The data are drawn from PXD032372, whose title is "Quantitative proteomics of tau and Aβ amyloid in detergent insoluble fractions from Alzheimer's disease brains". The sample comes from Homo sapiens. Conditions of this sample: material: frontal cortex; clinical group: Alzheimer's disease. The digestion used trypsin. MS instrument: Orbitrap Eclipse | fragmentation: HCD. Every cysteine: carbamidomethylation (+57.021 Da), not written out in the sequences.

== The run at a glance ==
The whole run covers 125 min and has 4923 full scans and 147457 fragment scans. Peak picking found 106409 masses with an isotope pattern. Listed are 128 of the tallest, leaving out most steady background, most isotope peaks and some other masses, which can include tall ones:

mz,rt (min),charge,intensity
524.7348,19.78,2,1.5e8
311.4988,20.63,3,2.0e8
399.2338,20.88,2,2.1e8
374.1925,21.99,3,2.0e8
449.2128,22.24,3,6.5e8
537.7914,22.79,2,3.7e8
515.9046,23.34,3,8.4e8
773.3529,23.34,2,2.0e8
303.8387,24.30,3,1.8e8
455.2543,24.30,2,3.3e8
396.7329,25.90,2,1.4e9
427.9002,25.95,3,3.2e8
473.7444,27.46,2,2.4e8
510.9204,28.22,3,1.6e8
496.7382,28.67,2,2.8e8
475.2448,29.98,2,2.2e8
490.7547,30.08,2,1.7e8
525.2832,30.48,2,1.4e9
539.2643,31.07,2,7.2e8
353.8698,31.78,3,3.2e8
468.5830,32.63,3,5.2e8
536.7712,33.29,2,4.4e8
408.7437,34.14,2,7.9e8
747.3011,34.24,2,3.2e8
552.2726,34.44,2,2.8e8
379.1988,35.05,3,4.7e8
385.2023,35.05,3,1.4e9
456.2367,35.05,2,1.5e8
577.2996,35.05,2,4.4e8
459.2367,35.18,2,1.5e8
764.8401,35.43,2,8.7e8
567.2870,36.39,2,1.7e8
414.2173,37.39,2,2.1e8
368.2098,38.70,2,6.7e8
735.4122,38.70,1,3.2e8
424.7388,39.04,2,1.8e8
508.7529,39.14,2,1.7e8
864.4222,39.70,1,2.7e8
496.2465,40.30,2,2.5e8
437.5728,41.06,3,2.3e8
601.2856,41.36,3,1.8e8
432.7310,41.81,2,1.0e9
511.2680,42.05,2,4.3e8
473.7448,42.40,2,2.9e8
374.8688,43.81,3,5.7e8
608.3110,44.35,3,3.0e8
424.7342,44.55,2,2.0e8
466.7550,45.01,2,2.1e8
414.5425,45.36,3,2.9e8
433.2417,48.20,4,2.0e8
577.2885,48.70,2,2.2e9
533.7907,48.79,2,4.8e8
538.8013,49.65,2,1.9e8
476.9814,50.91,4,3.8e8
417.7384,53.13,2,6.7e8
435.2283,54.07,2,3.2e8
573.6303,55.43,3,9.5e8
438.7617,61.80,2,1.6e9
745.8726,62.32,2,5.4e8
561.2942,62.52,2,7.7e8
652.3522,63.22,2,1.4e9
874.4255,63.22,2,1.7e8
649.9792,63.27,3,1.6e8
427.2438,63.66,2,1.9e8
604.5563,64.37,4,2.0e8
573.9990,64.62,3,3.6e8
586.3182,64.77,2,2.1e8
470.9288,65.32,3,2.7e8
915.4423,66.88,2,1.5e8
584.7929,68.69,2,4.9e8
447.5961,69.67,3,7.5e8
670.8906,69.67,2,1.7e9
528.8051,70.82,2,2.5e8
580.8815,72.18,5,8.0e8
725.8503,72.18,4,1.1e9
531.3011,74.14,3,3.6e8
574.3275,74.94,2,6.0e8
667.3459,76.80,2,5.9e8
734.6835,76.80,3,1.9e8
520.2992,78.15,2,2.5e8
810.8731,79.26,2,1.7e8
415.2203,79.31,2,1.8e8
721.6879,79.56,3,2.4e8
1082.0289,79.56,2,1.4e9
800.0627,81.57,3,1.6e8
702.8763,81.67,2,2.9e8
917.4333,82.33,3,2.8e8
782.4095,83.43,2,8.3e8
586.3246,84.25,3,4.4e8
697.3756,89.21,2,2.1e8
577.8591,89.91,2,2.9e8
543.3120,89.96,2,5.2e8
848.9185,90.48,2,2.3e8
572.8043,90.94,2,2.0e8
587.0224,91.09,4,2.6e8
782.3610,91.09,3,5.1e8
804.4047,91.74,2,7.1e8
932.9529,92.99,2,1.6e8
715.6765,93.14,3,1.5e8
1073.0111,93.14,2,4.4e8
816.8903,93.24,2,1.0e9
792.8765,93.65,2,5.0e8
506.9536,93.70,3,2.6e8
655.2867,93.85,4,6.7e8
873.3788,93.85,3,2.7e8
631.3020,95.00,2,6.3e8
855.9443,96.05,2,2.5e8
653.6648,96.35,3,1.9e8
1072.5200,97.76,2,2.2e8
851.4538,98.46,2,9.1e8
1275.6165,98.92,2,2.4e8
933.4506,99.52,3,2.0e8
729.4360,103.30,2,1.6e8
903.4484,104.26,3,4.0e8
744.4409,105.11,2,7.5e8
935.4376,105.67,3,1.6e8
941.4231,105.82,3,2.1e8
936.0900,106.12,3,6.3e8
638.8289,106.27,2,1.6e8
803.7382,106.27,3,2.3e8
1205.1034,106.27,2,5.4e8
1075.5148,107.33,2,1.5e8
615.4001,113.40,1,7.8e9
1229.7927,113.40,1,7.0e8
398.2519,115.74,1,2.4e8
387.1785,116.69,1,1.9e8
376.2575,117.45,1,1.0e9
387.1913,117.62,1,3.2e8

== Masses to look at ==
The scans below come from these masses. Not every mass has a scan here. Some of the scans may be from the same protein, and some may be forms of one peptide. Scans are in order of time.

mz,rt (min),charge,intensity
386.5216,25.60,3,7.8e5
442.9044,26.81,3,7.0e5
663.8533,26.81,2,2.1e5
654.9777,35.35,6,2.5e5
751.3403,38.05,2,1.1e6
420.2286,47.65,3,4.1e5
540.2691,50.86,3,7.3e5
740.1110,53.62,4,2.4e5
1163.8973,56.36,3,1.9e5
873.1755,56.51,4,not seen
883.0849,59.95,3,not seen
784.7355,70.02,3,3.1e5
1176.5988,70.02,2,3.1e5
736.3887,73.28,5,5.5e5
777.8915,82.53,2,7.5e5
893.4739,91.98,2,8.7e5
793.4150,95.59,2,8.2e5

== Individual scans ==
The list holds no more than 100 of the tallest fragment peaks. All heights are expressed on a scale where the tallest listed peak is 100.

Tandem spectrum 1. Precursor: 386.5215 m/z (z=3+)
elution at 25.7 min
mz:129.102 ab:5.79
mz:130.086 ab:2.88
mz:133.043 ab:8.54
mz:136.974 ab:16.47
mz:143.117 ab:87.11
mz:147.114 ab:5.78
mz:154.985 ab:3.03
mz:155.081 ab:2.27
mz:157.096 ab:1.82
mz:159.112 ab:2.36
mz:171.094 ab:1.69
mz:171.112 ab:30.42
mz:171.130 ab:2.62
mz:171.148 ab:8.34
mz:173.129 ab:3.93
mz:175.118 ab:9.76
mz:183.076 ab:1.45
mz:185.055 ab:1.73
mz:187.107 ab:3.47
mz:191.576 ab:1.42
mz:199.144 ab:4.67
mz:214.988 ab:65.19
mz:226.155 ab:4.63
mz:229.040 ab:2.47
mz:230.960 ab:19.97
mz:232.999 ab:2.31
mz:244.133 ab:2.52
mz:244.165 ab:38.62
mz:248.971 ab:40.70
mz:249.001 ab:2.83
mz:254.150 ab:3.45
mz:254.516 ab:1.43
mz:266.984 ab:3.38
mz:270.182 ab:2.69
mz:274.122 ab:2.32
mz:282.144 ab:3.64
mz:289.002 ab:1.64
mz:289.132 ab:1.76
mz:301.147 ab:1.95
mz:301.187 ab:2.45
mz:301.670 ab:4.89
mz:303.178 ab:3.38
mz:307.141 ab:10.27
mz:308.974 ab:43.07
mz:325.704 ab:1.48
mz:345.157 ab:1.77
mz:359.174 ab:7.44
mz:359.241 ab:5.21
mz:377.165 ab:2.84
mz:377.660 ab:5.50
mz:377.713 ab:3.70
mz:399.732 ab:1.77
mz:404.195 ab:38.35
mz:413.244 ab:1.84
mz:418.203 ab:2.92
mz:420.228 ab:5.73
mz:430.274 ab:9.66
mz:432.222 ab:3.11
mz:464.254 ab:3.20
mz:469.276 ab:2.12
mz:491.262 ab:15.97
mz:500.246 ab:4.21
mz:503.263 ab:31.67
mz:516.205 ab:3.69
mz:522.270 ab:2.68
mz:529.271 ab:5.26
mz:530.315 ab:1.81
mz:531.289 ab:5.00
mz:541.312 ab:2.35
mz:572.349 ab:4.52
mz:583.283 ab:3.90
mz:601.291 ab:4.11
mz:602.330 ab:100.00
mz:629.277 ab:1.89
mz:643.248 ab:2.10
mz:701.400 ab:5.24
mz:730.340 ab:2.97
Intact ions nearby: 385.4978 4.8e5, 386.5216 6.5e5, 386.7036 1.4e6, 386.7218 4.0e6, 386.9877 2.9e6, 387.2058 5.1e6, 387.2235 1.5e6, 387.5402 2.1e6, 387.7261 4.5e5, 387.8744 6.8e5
Matched peaks: 175.118 y1, 303.178 y3, 432.222 y4, 529.271 y5, 399.732 y7 2+, 464.254 y8 2+, 516.205 b4
Best match: DDERIPEGAR
Conf.: 90%
From: Kinase non-catalytic C-lobe domain-containing protein 1 (KNDC1, Q76NI1)
Likely interfering peptide: AVVVCPK, charge 2, m/z 386.72; its peaks: 147.114 y1, 171.112 b2, 244.165 y2, 270.182 b3, 404.195 y3, 503.263 y4, 602.330 y5, 701.400 y6

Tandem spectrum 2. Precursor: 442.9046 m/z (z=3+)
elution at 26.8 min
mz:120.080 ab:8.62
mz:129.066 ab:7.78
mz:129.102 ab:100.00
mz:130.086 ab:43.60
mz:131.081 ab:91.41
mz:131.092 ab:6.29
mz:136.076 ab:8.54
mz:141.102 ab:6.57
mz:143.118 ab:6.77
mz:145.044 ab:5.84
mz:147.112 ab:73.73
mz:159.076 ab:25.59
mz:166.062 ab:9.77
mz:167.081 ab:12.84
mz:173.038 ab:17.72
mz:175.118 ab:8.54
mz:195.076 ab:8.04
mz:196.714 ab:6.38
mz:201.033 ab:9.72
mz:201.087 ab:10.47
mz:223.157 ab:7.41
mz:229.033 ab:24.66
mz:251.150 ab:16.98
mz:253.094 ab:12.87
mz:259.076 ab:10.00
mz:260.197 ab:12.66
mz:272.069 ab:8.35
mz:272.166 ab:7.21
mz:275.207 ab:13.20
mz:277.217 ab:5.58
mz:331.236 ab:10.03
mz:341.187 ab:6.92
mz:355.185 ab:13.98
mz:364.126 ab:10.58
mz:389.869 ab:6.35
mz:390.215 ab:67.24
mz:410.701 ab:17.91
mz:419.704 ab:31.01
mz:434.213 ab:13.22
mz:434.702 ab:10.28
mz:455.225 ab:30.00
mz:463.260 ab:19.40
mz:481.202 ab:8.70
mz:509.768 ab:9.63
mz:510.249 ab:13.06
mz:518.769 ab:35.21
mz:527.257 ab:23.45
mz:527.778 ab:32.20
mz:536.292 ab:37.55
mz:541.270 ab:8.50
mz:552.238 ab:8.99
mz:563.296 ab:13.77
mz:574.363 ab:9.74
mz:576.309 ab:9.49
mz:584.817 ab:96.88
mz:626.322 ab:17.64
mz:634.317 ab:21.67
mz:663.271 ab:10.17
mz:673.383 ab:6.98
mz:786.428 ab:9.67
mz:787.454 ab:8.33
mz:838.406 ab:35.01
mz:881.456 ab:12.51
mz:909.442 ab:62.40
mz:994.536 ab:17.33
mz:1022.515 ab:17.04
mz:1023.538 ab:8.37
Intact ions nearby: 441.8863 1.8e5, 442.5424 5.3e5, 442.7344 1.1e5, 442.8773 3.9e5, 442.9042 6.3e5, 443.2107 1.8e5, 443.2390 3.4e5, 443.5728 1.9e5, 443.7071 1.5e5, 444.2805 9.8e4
Matched peaks: 147.112 y1, 260.197 y2, 331.236 y3, 786.428 y8, 536.292 y10 2+, 584.817 y11 2+, 390.215 y11 3+, 159.076 b2, 541.270 b5, 434.213 b9 2+, 129.102 y1-H2O, 130.086 y1-NH3, 463.260 y9-NH3 2+, 527.778 y10-NH3 2+, 576.309 y11-NH3 2+, 131.081 a2
Best match: SAPERPSAAEAIK
Conf.: 99%
From: Kinase non-catalytic C-lobe domain-containing protein 1 (KNDC1, Q76NI1)

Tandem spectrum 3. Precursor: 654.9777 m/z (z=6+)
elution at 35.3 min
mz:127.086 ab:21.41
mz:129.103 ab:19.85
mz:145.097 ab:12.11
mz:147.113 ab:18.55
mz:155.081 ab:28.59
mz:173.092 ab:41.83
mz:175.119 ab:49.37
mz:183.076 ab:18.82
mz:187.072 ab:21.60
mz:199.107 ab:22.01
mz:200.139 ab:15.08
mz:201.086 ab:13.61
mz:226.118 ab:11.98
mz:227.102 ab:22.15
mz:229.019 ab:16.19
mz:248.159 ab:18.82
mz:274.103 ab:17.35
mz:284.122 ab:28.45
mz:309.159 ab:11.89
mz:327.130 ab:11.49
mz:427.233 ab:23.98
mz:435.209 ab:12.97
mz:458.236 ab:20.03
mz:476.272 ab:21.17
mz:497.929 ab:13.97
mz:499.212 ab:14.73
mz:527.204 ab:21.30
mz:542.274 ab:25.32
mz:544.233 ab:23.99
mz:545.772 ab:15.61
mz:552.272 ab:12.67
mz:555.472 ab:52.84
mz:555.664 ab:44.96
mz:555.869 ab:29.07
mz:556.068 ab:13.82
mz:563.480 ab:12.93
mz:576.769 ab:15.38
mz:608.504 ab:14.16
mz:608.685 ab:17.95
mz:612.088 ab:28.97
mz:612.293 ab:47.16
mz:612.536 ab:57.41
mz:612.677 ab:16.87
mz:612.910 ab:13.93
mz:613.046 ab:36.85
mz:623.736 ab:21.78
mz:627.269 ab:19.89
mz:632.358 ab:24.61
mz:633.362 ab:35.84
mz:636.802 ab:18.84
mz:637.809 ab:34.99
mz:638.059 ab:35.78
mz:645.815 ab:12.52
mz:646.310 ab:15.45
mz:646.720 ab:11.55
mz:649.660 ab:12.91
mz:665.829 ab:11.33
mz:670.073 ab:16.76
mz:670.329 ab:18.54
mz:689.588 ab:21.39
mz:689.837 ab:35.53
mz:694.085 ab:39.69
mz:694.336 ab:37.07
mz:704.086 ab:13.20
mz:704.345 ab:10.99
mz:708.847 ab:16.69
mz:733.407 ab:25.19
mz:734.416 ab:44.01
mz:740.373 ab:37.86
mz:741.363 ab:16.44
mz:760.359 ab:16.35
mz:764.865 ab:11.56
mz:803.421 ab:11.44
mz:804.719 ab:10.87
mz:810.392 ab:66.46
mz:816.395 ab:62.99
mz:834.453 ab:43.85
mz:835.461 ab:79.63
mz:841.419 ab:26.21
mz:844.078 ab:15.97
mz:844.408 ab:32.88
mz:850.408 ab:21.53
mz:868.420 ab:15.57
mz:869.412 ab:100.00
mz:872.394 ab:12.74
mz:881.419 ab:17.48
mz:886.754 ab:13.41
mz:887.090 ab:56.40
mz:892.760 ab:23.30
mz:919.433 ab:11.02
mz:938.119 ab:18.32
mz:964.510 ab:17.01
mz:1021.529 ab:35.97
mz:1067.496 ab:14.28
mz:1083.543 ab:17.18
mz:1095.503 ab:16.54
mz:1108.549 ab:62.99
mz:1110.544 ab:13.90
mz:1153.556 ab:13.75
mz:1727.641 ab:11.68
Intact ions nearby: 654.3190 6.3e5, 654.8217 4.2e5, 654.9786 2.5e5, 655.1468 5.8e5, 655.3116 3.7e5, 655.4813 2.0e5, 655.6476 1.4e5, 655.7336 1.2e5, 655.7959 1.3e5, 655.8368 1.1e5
Matched peaks: 175.119 y1, 427.233 y11 3+, 497.929 y13 3+, 646.310 y17 3+, 741.363 y19 3+, 760.359 y20 3+, 816.395 y22 3+, 892.760 y25 3+, 173.092 b2, 458.236 b4, 740.373 b7, 869.412 b8, 435.209 b8 2+, 1095.503 b10, 576.769 b11 2+, 155.081 b2-H2O, 284.122 b3-H2O, 145.097 a2, 841.419 a8, 226.118 PGA internal
Best match: ATERPGQEPEGPGATPAGERDDQSPDSVPERPRPADR
Conf.: 90%
From: Kinase non-catalytic C-lobe domain-containing protein 1 (KNDC1, Q76NI1)
Likely interfering peptide: EASGETTGVDITK, charge 2, m/z 654.32; its peaks: 147.113 y1, 201.086 b2, 248.159 y2, 476.272 y4, 632.358 y6, 733.407 y7, 834.453 y8

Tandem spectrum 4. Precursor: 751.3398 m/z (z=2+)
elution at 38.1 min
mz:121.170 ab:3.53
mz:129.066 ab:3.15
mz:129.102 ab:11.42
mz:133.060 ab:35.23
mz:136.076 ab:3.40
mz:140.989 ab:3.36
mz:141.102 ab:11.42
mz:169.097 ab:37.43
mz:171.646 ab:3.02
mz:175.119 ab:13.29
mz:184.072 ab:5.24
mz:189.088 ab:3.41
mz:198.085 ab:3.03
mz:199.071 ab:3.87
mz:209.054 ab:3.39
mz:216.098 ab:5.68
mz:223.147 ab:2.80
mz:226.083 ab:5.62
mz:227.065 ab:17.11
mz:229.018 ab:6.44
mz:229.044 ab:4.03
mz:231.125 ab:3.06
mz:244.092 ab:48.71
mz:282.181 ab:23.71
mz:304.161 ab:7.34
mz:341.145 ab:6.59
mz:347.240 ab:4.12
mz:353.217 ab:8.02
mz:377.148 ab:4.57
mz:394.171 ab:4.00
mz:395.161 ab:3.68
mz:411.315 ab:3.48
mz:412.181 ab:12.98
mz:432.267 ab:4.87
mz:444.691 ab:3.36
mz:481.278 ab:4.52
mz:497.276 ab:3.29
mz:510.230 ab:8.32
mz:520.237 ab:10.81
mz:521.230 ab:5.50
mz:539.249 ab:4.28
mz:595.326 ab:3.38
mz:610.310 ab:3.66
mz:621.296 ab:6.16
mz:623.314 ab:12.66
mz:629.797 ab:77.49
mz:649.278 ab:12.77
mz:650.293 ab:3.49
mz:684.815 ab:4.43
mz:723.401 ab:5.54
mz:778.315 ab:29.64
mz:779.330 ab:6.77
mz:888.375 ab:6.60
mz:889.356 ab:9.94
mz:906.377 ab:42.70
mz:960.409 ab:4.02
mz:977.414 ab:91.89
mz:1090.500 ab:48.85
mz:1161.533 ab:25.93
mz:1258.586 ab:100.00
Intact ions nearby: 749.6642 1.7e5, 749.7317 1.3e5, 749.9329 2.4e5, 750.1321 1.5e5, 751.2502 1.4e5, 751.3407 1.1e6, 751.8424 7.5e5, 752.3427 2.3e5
Matched peaks: 175.119 y1, 304.161 y2, 520.237 y4, 649.278 y5, 778.315 y6, 906.377 y7, 977.414 y8, 1090.500 y9, 1161.533 y10, 1258.586 y11, 629.797 y11 2+, 244.092 b2, 341.145 b3, 412.181 b4, 888.375 y7-H2O, 889.356 y7-NH3, 444.691 y7-H2O 2+, 684.815 y12-H2O 2+, 226.083 b2-H2O, 227.065 b2-NH3, 394.171 b4-H2O, 216.098 a2, 141.102 PA-CO internal, 169.097 PA internal, 282.181 PAL internal, 353.217 PALA internal, 481.278 PALAQ internal
Best match: DQPALAQEESEER
Conf.: 99%
From: Kinase non-catalytic C-lobe domain-containing protein 1 (KNDC1, Q76NI1)

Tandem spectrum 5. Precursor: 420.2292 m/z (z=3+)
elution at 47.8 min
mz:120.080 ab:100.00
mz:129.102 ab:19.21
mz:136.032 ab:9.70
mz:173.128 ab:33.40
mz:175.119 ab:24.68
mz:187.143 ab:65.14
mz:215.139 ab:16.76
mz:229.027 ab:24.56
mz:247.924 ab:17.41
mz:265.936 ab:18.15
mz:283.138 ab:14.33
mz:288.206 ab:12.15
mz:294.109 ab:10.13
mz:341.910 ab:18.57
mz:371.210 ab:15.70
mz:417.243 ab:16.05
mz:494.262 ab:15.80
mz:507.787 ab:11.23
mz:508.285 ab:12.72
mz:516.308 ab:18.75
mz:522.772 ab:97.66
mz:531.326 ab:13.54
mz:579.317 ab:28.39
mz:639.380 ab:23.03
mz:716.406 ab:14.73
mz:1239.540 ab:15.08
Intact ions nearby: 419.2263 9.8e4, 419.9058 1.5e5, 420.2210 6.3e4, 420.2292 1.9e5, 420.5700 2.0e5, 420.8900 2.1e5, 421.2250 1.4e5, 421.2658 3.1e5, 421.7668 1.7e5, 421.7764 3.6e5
Matched peaks: 175.119 y1, 288.206 y2, 494.262 y8 2+, 522.772 y9 2+, 579.317 y10 2+, 215.139 b2, 187.143 a2
Best match: TLGELDRDALR
Conf.: 95%
From: Kinase non-catalytic C-lobe domain-containing protein 1 (KNDC1, Q76NI1)

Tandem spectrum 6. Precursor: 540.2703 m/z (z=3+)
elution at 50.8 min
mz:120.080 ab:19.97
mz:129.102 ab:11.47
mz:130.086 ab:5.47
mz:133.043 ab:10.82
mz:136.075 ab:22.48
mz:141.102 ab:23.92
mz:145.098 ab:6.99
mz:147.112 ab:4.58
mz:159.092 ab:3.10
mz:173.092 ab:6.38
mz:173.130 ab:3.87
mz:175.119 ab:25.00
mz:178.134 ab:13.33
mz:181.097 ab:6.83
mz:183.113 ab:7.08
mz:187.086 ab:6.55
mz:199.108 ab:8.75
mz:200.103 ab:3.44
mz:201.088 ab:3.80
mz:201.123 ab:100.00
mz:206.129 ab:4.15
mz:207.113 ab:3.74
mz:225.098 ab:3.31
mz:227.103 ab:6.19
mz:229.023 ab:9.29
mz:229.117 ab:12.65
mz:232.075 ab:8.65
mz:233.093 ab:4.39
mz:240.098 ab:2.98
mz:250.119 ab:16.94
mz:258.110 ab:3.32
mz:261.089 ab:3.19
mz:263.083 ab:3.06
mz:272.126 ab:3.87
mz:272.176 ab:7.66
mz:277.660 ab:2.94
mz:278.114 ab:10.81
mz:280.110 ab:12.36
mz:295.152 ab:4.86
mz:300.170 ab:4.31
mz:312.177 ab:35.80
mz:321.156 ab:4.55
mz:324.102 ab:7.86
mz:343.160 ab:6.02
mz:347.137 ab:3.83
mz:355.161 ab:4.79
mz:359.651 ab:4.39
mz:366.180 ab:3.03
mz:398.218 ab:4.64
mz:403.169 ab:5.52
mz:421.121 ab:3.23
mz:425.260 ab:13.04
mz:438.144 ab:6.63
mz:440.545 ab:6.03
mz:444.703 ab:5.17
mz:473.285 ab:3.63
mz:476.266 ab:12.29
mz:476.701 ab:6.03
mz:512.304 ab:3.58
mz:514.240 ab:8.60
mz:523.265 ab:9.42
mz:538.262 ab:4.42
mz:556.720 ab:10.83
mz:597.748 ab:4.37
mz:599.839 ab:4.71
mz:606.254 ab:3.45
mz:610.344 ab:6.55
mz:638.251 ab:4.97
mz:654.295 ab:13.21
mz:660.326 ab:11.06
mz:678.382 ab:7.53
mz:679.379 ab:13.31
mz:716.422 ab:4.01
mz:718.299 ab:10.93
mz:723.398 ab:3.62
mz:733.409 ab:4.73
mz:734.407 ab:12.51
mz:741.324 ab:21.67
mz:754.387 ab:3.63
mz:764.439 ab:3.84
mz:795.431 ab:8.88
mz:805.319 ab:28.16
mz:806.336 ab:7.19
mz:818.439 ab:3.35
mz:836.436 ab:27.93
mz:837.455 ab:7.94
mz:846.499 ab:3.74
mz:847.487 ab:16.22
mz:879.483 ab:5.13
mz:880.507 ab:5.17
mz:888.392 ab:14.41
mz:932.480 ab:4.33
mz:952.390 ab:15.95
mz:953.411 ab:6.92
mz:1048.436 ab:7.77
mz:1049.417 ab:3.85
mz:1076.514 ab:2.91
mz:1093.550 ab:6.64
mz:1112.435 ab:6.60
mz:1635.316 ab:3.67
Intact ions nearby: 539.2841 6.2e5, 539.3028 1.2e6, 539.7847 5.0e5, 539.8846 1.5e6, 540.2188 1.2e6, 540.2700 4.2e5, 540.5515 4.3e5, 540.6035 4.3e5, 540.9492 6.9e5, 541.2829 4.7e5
Matched peaks: 175.119 y1, 473.285 y4, 610.344 y5, 836.436 y7, 1093.550 y9, 660.326 y11 2+, 300.170 b2, 818.439 y7-H2O, 1076.514 y9-NH3, 538.262 y9-H2O 2+, 272.176 a2, 159.092 imm. W
Best match: LWPEQEPEHQLGR
Conf.: 90%
From: Kinase non-catalytic C-lobe domain-containing protein 1 (KNDC1, Q76NI1)

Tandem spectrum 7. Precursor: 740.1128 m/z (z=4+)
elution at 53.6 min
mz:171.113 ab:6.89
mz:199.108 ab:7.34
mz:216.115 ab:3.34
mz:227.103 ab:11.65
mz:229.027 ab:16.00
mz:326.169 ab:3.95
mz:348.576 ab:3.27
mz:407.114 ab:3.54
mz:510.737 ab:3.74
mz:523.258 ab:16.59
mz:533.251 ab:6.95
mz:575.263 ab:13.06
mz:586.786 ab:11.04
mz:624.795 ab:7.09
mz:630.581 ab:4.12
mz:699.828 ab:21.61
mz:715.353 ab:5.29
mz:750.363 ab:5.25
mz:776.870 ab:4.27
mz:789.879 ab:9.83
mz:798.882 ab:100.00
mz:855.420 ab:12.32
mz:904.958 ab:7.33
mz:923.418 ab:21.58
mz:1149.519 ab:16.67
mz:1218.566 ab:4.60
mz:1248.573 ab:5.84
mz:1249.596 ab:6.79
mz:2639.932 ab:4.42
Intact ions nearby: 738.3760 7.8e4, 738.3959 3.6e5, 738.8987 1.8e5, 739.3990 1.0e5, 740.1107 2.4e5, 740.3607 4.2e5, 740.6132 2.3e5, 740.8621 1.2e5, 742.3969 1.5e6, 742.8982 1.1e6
Matched peaks: 586.786 y11 2+, 699.828 y13 2+, 750.363 y14 2+, 798.882 y15 2+, 855.420 y16 2+, 904.958 y17 2+, 523.258 b5, 923.418 b9, 510.737 b10 2+, 1149.519 b11, 575.263 b11 2+, 1248.573 b12, 624.795 b12 2+, 789.879 y15-H2O 2+, 171.113 PT-CO internal, 199.108 PT internal, 227.103 PE internal, 326.169 PEV internal
Best match: RPPGDPSTDPEVLPTPEGPESETSRGPR
Conf.: 90%
From: Kinase non-catalytic C-lobe domain-containing protein 1 (KNDC1, Q76NI1)

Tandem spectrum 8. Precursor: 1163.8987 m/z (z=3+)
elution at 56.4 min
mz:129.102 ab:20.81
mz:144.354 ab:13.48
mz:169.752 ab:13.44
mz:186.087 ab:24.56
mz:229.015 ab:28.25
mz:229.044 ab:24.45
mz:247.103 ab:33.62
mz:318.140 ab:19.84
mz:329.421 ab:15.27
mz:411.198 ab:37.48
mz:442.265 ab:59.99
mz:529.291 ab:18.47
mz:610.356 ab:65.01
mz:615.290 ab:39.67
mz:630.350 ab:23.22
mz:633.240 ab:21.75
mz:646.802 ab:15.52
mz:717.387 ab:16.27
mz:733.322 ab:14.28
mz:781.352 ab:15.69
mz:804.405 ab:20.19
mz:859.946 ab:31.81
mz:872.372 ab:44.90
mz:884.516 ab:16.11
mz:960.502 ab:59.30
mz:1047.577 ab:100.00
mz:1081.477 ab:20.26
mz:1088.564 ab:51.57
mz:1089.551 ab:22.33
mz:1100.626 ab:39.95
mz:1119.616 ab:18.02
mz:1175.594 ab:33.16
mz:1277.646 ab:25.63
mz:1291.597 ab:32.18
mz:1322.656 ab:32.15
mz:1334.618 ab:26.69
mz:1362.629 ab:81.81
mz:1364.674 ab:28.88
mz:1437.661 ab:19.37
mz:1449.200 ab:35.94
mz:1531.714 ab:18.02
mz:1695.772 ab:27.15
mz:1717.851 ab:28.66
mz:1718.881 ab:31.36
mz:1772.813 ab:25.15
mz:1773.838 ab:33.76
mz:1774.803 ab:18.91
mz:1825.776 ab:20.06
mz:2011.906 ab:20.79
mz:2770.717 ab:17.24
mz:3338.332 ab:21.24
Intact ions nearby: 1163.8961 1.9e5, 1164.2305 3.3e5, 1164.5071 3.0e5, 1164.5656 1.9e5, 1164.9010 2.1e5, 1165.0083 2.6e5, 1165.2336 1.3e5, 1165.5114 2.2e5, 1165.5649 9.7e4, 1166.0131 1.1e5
Matched peaks: 442.265 y4, 610.356 y6, 1047.577 y11, 1717.851 y19, 615.290 b6, 872.372 b8, 1291.597 b12, 1362.629 b13, 1772.813 b17, 129.102 y1-H2O, 1100.626 y12-H2O, 411.198 PANQ internal
Best match: DSAQGRPCPPPQAPANQPEGASSAAPGSPVPAPPTK
Conf.: 60%
From: Kinase non-catalytic C-lobe domain-containing protein 1 (KNDC1, Q76NI1), if the peptide is right
Likely interfering peptide: KVSDVTSSGVQSFDEEEGEANN, charge 2, m/z 1164.51; its peaks: 247.103 y2, 318.140 y3, 630.350 b6, 804.405 b8, 960.502 b10, 1088.564 b11, 1175.594 b12, 1322.656 b13, 1695.772 b16

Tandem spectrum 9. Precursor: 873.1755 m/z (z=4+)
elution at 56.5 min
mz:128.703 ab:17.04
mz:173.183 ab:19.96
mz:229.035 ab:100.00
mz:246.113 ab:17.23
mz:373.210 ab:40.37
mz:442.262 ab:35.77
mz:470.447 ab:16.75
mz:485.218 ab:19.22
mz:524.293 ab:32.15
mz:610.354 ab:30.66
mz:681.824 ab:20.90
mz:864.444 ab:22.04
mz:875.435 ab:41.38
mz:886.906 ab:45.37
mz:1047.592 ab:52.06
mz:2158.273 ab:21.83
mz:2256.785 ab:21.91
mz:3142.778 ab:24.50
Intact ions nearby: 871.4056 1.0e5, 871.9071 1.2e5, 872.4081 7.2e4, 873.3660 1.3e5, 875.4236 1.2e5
Matched peaks: 442.262 y4, 610.354 y6, 1047.592 y11, 524.293 y11 2+, 485.218 b9 2+, 681.824 b13 2+, 886.906 b17 2+, 246.113 a3
Best match: DSAQGRPCPPPQAPANQPEGASSAAPGSPVPAPPTK
Conf.: 60%
From: Kinase non-catalytic C-lobe domain-containing protein 1 (KNDC1, Q76NI1), if the peptide is right

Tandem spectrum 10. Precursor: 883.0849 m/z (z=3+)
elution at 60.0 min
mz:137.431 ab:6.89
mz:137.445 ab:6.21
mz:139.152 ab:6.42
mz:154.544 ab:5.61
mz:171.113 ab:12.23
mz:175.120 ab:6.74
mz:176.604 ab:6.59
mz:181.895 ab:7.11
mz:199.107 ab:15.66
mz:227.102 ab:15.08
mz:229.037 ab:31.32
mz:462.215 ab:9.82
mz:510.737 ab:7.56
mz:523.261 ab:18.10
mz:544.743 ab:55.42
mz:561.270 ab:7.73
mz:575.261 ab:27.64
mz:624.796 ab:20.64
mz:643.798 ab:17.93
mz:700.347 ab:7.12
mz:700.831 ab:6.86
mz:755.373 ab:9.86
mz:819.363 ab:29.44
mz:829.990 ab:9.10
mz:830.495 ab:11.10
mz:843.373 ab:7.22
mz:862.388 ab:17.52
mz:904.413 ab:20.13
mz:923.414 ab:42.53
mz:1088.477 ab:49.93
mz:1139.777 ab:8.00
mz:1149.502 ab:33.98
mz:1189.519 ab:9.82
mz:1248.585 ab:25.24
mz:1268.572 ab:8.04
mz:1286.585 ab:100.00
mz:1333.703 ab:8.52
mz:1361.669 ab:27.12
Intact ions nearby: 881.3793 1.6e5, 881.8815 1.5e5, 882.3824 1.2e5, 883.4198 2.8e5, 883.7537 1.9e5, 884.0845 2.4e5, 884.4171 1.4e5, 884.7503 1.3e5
Compared with scan 7, this peptide measures about 310.19 Da lighter. The peaks in common include that scan's b5, b9, b10 2+, b11, b11 2+, b12 and b12 2+. Moved by the same mass, divided by the ion's charge: scan 7's y13 2+ to 544.743 (y10 2+ here), y15 2+ to 643.798 (y12 2+ here).
Matched peaks: 175.120 y1, 862.388 y8, 1088.477 y10, 544.743 y10 2+, 1189.519 y11, 1286.585 y12, 643.798 y12 2+, 700.347 y13 2+, 523.261 b5, 923.414 b9, 462.215 b9 2+, 510.737 b10 2+, 1149.502 b11, 575.261 b11 2+, 1248.585 b12, 624.796 b12 2+, 1361.669 b13, 561.270 y5-H2O, 1268.572 y12-H2O, 171.113 PT-CO internal, 199.107 PT internal, 227.102 PE internal
Best match: RPPGDPSTDPEVLPTPEGPESETSR
Conf.: 90%
From: Kinase non-catalytic C-lobe domain-containing protein 1 (KNDC1, Q76NI1)

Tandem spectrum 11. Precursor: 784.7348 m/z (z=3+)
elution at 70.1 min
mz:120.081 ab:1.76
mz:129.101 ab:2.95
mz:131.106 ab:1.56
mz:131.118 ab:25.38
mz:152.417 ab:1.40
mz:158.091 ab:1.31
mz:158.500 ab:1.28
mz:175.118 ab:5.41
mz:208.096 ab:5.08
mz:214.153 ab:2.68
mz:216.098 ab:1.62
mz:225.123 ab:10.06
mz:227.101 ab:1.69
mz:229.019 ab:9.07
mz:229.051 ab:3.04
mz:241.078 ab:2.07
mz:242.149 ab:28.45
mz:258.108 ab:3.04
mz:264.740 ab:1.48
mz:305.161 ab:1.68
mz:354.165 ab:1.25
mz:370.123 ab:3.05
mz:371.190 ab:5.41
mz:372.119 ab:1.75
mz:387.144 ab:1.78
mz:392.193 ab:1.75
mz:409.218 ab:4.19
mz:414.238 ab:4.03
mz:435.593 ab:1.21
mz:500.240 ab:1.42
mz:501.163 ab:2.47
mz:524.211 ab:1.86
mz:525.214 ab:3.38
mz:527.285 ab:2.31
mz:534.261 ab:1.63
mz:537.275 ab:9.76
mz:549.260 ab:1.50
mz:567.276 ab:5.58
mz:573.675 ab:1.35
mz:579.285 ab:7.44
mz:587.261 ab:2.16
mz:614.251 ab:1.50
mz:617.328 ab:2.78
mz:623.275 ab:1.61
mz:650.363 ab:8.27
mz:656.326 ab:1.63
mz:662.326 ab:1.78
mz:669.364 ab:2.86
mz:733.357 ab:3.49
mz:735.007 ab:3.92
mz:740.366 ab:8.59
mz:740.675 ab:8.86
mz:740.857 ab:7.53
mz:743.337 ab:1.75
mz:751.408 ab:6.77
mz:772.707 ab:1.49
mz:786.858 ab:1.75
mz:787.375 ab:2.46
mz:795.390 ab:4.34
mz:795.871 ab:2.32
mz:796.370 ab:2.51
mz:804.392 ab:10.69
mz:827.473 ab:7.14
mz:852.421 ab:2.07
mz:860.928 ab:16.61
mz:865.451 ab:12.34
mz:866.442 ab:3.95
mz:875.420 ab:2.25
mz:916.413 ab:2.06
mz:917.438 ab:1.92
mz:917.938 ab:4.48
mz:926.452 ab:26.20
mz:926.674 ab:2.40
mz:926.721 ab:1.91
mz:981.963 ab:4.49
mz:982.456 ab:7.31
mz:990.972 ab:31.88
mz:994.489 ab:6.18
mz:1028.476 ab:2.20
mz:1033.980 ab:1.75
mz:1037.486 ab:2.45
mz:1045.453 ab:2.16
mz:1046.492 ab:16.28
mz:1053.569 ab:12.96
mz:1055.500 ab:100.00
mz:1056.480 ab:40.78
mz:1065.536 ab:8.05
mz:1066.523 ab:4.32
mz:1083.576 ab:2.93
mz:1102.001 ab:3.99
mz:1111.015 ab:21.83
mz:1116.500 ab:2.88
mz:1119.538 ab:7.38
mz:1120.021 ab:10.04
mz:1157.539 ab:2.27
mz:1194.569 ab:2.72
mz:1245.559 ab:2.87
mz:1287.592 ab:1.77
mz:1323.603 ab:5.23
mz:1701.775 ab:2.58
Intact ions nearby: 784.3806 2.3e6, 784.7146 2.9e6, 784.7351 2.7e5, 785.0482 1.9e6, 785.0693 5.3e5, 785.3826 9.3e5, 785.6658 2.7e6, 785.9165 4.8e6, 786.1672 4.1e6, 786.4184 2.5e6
Matched peaks: 175.118 y1, 617.328 y6, 827.473 y8, 414.238 y8 2+, 1053.569 y10, 527.285 y10 2+, 567.276 b6, 875.420 b10, 1157.539 b13, 158.091 y1-NH3, 549.260 b6-H2O
Best match: TPDGPVPGPGPQGAAPEPLGASVQR
Conf.: 90%
From: Kinase non-catalytic C-lobe domain-containing protein 1 (KNDC1, Q76NI1)

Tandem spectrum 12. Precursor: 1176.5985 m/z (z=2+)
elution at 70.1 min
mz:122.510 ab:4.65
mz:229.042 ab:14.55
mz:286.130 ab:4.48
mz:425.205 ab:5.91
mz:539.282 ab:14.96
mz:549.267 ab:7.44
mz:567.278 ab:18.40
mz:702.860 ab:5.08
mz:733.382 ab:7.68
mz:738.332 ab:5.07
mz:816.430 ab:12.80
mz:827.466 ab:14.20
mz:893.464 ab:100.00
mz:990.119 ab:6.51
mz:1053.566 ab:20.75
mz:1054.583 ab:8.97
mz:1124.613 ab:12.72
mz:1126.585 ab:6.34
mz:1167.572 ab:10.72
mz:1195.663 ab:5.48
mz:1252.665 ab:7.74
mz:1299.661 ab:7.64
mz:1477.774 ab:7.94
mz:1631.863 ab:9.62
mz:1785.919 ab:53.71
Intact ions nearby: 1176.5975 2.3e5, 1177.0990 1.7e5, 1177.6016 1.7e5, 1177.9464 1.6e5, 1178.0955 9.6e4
Same neutral mass as scan 11, in a different charge state and at about the same time. The peaks in common include that scan's b6, y8 and y10.
Matched peaks: 827.466 y8, 1053.566 y10, 1124.613 y11, 1195.663 y12, 1252.665 y13, 1477.774 y15, 1631.863 y17, 816.430 y17 2+, 1785.919 y19, 893.464 y19 2+, 567.278 b6, 549.267 b6-H2O, 539.282 a6
Best match: TPDGPVPGPGPQGAAPEPLGASVQR
Conf.: 90%
From: Kinase non-catalytic C-lobe domain-containing protein 1 (KNDC1, Q76NI1)

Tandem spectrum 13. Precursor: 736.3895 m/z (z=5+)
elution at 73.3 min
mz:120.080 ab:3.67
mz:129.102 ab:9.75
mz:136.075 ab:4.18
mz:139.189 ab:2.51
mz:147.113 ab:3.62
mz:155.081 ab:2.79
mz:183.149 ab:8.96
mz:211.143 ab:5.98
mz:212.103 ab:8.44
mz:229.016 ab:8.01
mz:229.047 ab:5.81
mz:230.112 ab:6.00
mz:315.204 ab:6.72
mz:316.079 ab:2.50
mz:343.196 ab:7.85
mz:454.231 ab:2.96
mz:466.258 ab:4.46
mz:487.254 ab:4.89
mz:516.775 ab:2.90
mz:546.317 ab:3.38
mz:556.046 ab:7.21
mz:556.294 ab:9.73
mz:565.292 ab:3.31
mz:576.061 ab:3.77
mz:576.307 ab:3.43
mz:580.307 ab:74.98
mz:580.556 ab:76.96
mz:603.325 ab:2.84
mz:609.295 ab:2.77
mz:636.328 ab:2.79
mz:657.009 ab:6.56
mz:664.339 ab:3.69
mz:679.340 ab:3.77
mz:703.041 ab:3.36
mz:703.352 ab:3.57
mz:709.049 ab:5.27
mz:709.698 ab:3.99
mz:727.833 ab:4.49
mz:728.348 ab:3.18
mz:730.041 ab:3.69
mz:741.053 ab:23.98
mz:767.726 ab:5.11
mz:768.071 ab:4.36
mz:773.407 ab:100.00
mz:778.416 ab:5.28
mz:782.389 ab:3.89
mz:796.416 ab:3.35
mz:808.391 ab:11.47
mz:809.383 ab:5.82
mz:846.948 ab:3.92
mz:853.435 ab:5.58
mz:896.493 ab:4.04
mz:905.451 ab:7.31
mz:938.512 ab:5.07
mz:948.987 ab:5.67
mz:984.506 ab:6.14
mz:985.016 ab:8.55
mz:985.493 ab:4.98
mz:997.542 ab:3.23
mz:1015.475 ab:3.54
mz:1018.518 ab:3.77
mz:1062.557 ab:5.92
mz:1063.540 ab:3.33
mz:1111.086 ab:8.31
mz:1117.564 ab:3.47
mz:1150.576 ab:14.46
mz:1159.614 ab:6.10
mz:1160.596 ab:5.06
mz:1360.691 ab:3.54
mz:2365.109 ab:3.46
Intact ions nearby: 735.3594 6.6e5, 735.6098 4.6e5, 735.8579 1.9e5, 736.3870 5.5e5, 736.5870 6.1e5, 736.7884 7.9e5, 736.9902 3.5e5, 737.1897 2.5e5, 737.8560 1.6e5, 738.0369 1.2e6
Matched peaks: 466.258 y4, 487.254 y9 2+, 948.987 y19 2+, 984.506 y20 2+, 1062.557 y22 2+, 1111.086 y23 2+, 741.053 y23 3+, 1159.614 y24 2+, 773.407 y24 3+, 230.112 b3, 343.196 b4, 796.416 b8, 853.435 b9, 1150.576 b12, 1360.691 b14, 212.103 b3-H2O, 778.416 b8-H2O, 454.231 PVEQ internal, 985.016 y20 2+ isotope
Best match: ASALPVEQGPAEPIPPGVASGGLRPDALGPTTAHHGPR
Conf.: 90%
From: Kinase non-catalytic C-lobe domain-containing protein 1 (KNDC1, Q76NI1)

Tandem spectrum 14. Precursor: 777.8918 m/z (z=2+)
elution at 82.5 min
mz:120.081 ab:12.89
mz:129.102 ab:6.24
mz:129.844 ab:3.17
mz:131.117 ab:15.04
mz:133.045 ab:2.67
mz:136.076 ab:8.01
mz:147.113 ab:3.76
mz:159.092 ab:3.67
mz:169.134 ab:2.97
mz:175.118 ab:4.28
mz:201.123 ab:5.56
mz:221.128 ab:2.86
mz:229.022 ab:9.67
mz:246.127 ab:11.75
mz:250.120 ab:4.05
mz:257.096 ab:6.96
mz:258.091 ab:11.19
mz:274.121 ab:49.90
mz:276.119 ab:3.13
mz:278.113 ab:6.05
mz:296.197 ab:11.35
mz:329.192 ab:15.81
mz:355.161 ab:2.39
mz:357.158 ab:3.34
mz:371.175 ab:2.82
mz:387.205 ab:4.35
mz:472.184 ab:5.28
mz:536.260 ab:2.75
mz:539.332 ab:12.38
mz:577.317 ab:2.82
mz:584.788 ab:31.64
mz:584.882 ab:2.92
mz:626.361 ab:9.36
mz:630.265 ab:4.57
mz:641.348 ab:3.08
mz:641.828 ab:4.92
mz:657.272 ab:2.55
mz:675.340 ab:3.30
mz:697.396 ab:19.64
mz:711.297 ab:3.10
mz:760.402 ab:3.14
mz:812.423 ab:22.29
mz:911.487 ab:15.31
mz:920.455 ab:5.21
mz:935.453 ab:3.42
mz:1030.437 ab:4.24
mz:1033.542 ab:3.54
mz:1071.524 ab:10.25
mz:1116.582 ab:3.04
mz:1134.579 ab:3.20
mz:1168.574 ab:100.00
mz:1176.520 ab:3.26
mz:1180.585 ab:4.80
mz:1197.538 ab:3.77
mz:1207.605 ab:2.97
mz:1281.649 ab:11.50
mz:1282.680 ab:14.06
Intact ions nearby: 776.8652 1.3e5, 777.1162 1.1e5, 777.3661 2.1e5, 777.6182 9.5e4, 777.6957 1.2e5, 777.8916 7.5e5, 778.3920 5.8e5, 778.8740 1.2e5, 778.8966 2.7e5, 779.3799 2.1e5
Matched peaks: 175.118 y1, 329.192 y3, 539.332 y5, 626.361 y6, 697.396 y7, 812.423 y8, 911.487 y9, 1071.524 y10, 536.260 y10 2+, 1168.574 y11, 584.788 y11 2+, 1281.649 y12, 274.121 b2, 387.205 b3, 246.127 a2, 258.091 PC internal, 357.158 PCV internal, 371.175 CLP internal, 472.184 PCVD internal
Best match: LCLPCVDASPLPGR
Conf.: 99%
From: Kinase non-catalytic C-lobe domain-containing protein 1 (KNDC1, Q76NI1)

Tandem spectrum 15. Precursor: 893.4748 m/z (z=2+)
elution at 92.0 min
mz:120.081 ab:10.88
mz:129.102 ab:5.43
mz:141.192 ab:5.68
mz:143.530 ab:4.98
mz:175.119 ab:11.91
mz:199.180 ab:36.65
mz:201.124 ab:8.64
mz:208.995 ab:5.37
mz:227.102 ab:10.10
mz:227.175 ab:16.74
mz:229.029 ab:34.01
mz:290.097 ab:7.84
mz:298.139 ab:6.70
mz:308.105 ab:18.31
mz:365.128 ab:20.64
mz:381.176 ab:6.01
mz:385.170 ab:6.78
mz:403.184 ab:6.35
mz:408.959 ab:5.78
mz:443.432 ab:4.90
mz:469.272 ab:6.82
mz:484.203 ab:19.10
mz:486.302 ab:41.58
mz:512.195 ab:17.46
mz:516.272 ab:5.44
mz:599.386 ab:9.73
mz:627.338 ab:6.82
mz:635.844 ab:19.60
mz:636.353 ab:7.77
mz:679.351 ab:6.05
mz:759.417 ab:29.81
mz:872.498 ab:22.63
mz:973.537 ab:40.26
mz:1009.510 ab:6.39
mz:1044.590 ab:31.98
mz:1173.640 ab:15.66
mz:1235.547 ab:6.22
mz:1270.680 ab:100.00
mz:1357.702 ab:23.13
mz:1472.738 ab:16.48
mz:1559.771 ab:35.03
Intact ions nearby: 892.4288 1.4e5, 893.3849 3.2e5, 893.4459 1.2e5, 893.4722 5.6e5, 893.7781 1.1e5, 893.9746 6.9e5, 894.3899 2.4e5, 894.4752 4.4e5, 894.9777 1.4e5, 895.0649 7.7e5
Matched peaks: 175.119 y1, 486.302 y4, 599.386 y5, 759.417 y6, 872.498 y7, 973.537 y8, 1044.590 y9, 1173.640 y10, 1270.680 y11, 635.844 y11 2+, 1357.702 y12, 679.351 y12 2+, 1472.738 y13, 1559.771 y14, 227.175 b2, 516.272 b5, 469.272 y4-NH3, 627.338 y11-NH3 2+, 1009.510 b10-H2O, 199.180 a2, 201.124 LS internal, 227.102 PE internal, 290.097 SDS internal, 298.139 PEA internal, 385.170 SPEA internal, 403.184 LSDS internal
Best match: LLSDSPEATLCLPLTR
Conf.: 99%
From: Kinase non-catalytic C-lobe domain-containing protein 1 (KNDC1, Q76NI1)

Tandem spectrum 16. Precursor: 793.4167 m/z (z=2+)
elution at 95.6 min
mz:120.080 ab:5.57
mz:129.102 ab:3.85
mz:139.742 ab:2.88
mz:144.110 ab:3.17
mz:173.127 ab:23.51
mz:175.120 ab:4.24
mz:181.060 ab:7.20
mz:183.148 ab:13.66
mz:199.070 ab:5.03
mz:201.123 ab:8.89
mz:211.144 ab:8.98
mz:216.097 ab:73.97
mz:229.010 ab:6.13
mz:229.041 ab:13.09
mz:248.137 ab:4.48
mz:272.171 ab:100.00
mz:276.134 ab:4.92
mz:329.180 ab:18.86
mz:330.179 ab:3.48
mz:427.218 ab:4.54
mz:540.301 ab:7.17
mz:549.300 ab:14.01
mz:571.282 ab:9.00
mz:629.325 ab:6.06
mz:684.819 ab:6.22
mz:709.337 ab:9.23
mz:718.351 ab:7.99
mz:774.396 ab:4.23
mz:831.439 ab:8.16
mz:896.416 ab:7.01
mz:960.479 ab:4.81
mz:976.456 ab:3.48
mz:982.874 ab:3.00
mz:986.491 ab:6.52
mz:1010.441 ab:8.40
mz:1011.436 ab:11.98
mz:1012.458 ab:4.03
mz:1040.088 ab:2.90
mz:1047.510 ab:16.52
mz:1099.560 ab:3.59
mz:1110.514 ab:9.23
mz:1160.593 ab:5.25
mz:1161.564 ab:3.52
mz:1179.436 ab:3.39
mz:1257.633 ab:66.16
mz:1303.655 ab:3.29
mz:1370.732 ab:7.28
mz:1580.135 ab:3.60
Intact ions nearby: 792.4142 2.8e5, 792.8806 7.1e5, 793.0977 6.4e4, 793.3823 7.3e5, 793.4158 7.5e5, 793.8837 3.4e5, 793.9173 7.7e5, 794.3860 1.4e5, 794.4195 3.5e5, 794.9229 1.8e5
Matched peaks: 175.120 y1, 272.171 y2, 571.282 y5, 718.351 y6, 831.439 y7, 960.479 y8, 1047.510 y9, 1160.593 y10, 1257.633 y11, 629.325 y11 2+, 1370.732 y12, 216.097 b2, 329.180 b3, 199.070 b2-NH3, 173.127 IS-CO internal, 183.148 LP-CO internal, 201.123 IS internal, 211.144 LP internal, 427.218 PISE internal, 540.301 PISEL internal, 120.080 imm. F
Best match: SQLPISELFSPDPR
Conf.: 99%
From: Kinase non-catalytic C-lobe domain-containing protein 1 (KNDC1, Q76NI1)

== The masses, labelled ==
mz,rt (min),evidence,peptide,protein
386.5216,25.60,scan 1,DDERIPEGAR,KNDC1
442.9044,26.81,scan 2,SAPERPSAAEAIK,KNDC1
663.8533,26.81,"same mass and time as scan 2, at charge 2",SAPERPSAAEAIK,KNDC1
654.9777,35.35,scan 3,ATERPGQEPEGPGATPAGERDDQSPDSVPERPRPADR,KNDC1
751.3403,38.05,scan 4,DQPALAQEESEER,KNDC1
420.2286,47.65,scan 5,TLGELDRDALR,KNDC1
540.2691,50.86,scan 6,LWPEQEPEHQLGR,KNDC1
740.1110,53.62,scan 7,RPPGDPSTDPEVLPTPEGPESETSRGPR,KNDC1
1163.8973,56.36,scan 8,DSAQGRPCPPPQAPANQPEGASSAAPGSPVPAPPTK (uncertain),"KNDC1, if the peptide is right"
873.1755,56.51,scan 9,DSAQGRPCPPPQAPANQPEGASSAAPGSPVPAPPTK (uncertain),"KNDC1, if the peptide is right"
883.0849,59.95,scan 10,RPPGDPSTDPEVLPTPEGPESETSR,KNDC1
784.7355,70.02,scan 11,TPDGPVPGPGPQGAAPEPLGASVQR,KNDC1
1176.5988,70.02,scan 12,TPDGPVPGPGPQGAAPEPLGASVQR,KNDC1
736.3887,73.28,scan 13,ASALPVEQGPAEPIPPGVASGGLRPDALGPTTAHHGPR,KNDC1
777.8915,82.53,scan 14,LCLPCVDASPLPGR,KNDC1
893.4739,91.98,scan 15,LLSDSPEATLCLPLTR,KNDC1
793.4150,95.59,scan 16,SQLPISELFSPDPR,KNDC1

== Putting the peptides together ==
- Scans 1, 2, 3, 4, 5, 6, 7, 10, 11, 12, 13, 14, 15 and 16: 13 peptides of Kinase non-catalytic C-lobe domain-containing protein 1 (KNDC1, Q76NI1). These scans cover residues 228-255, 288-298, 311-326, 329-342, 363-375, 424-433, 566-578, 691-703, 728-752, 789-826, 836-872 and 874-887 of its 1749 residues. Scans 8 and 9 may belong here too.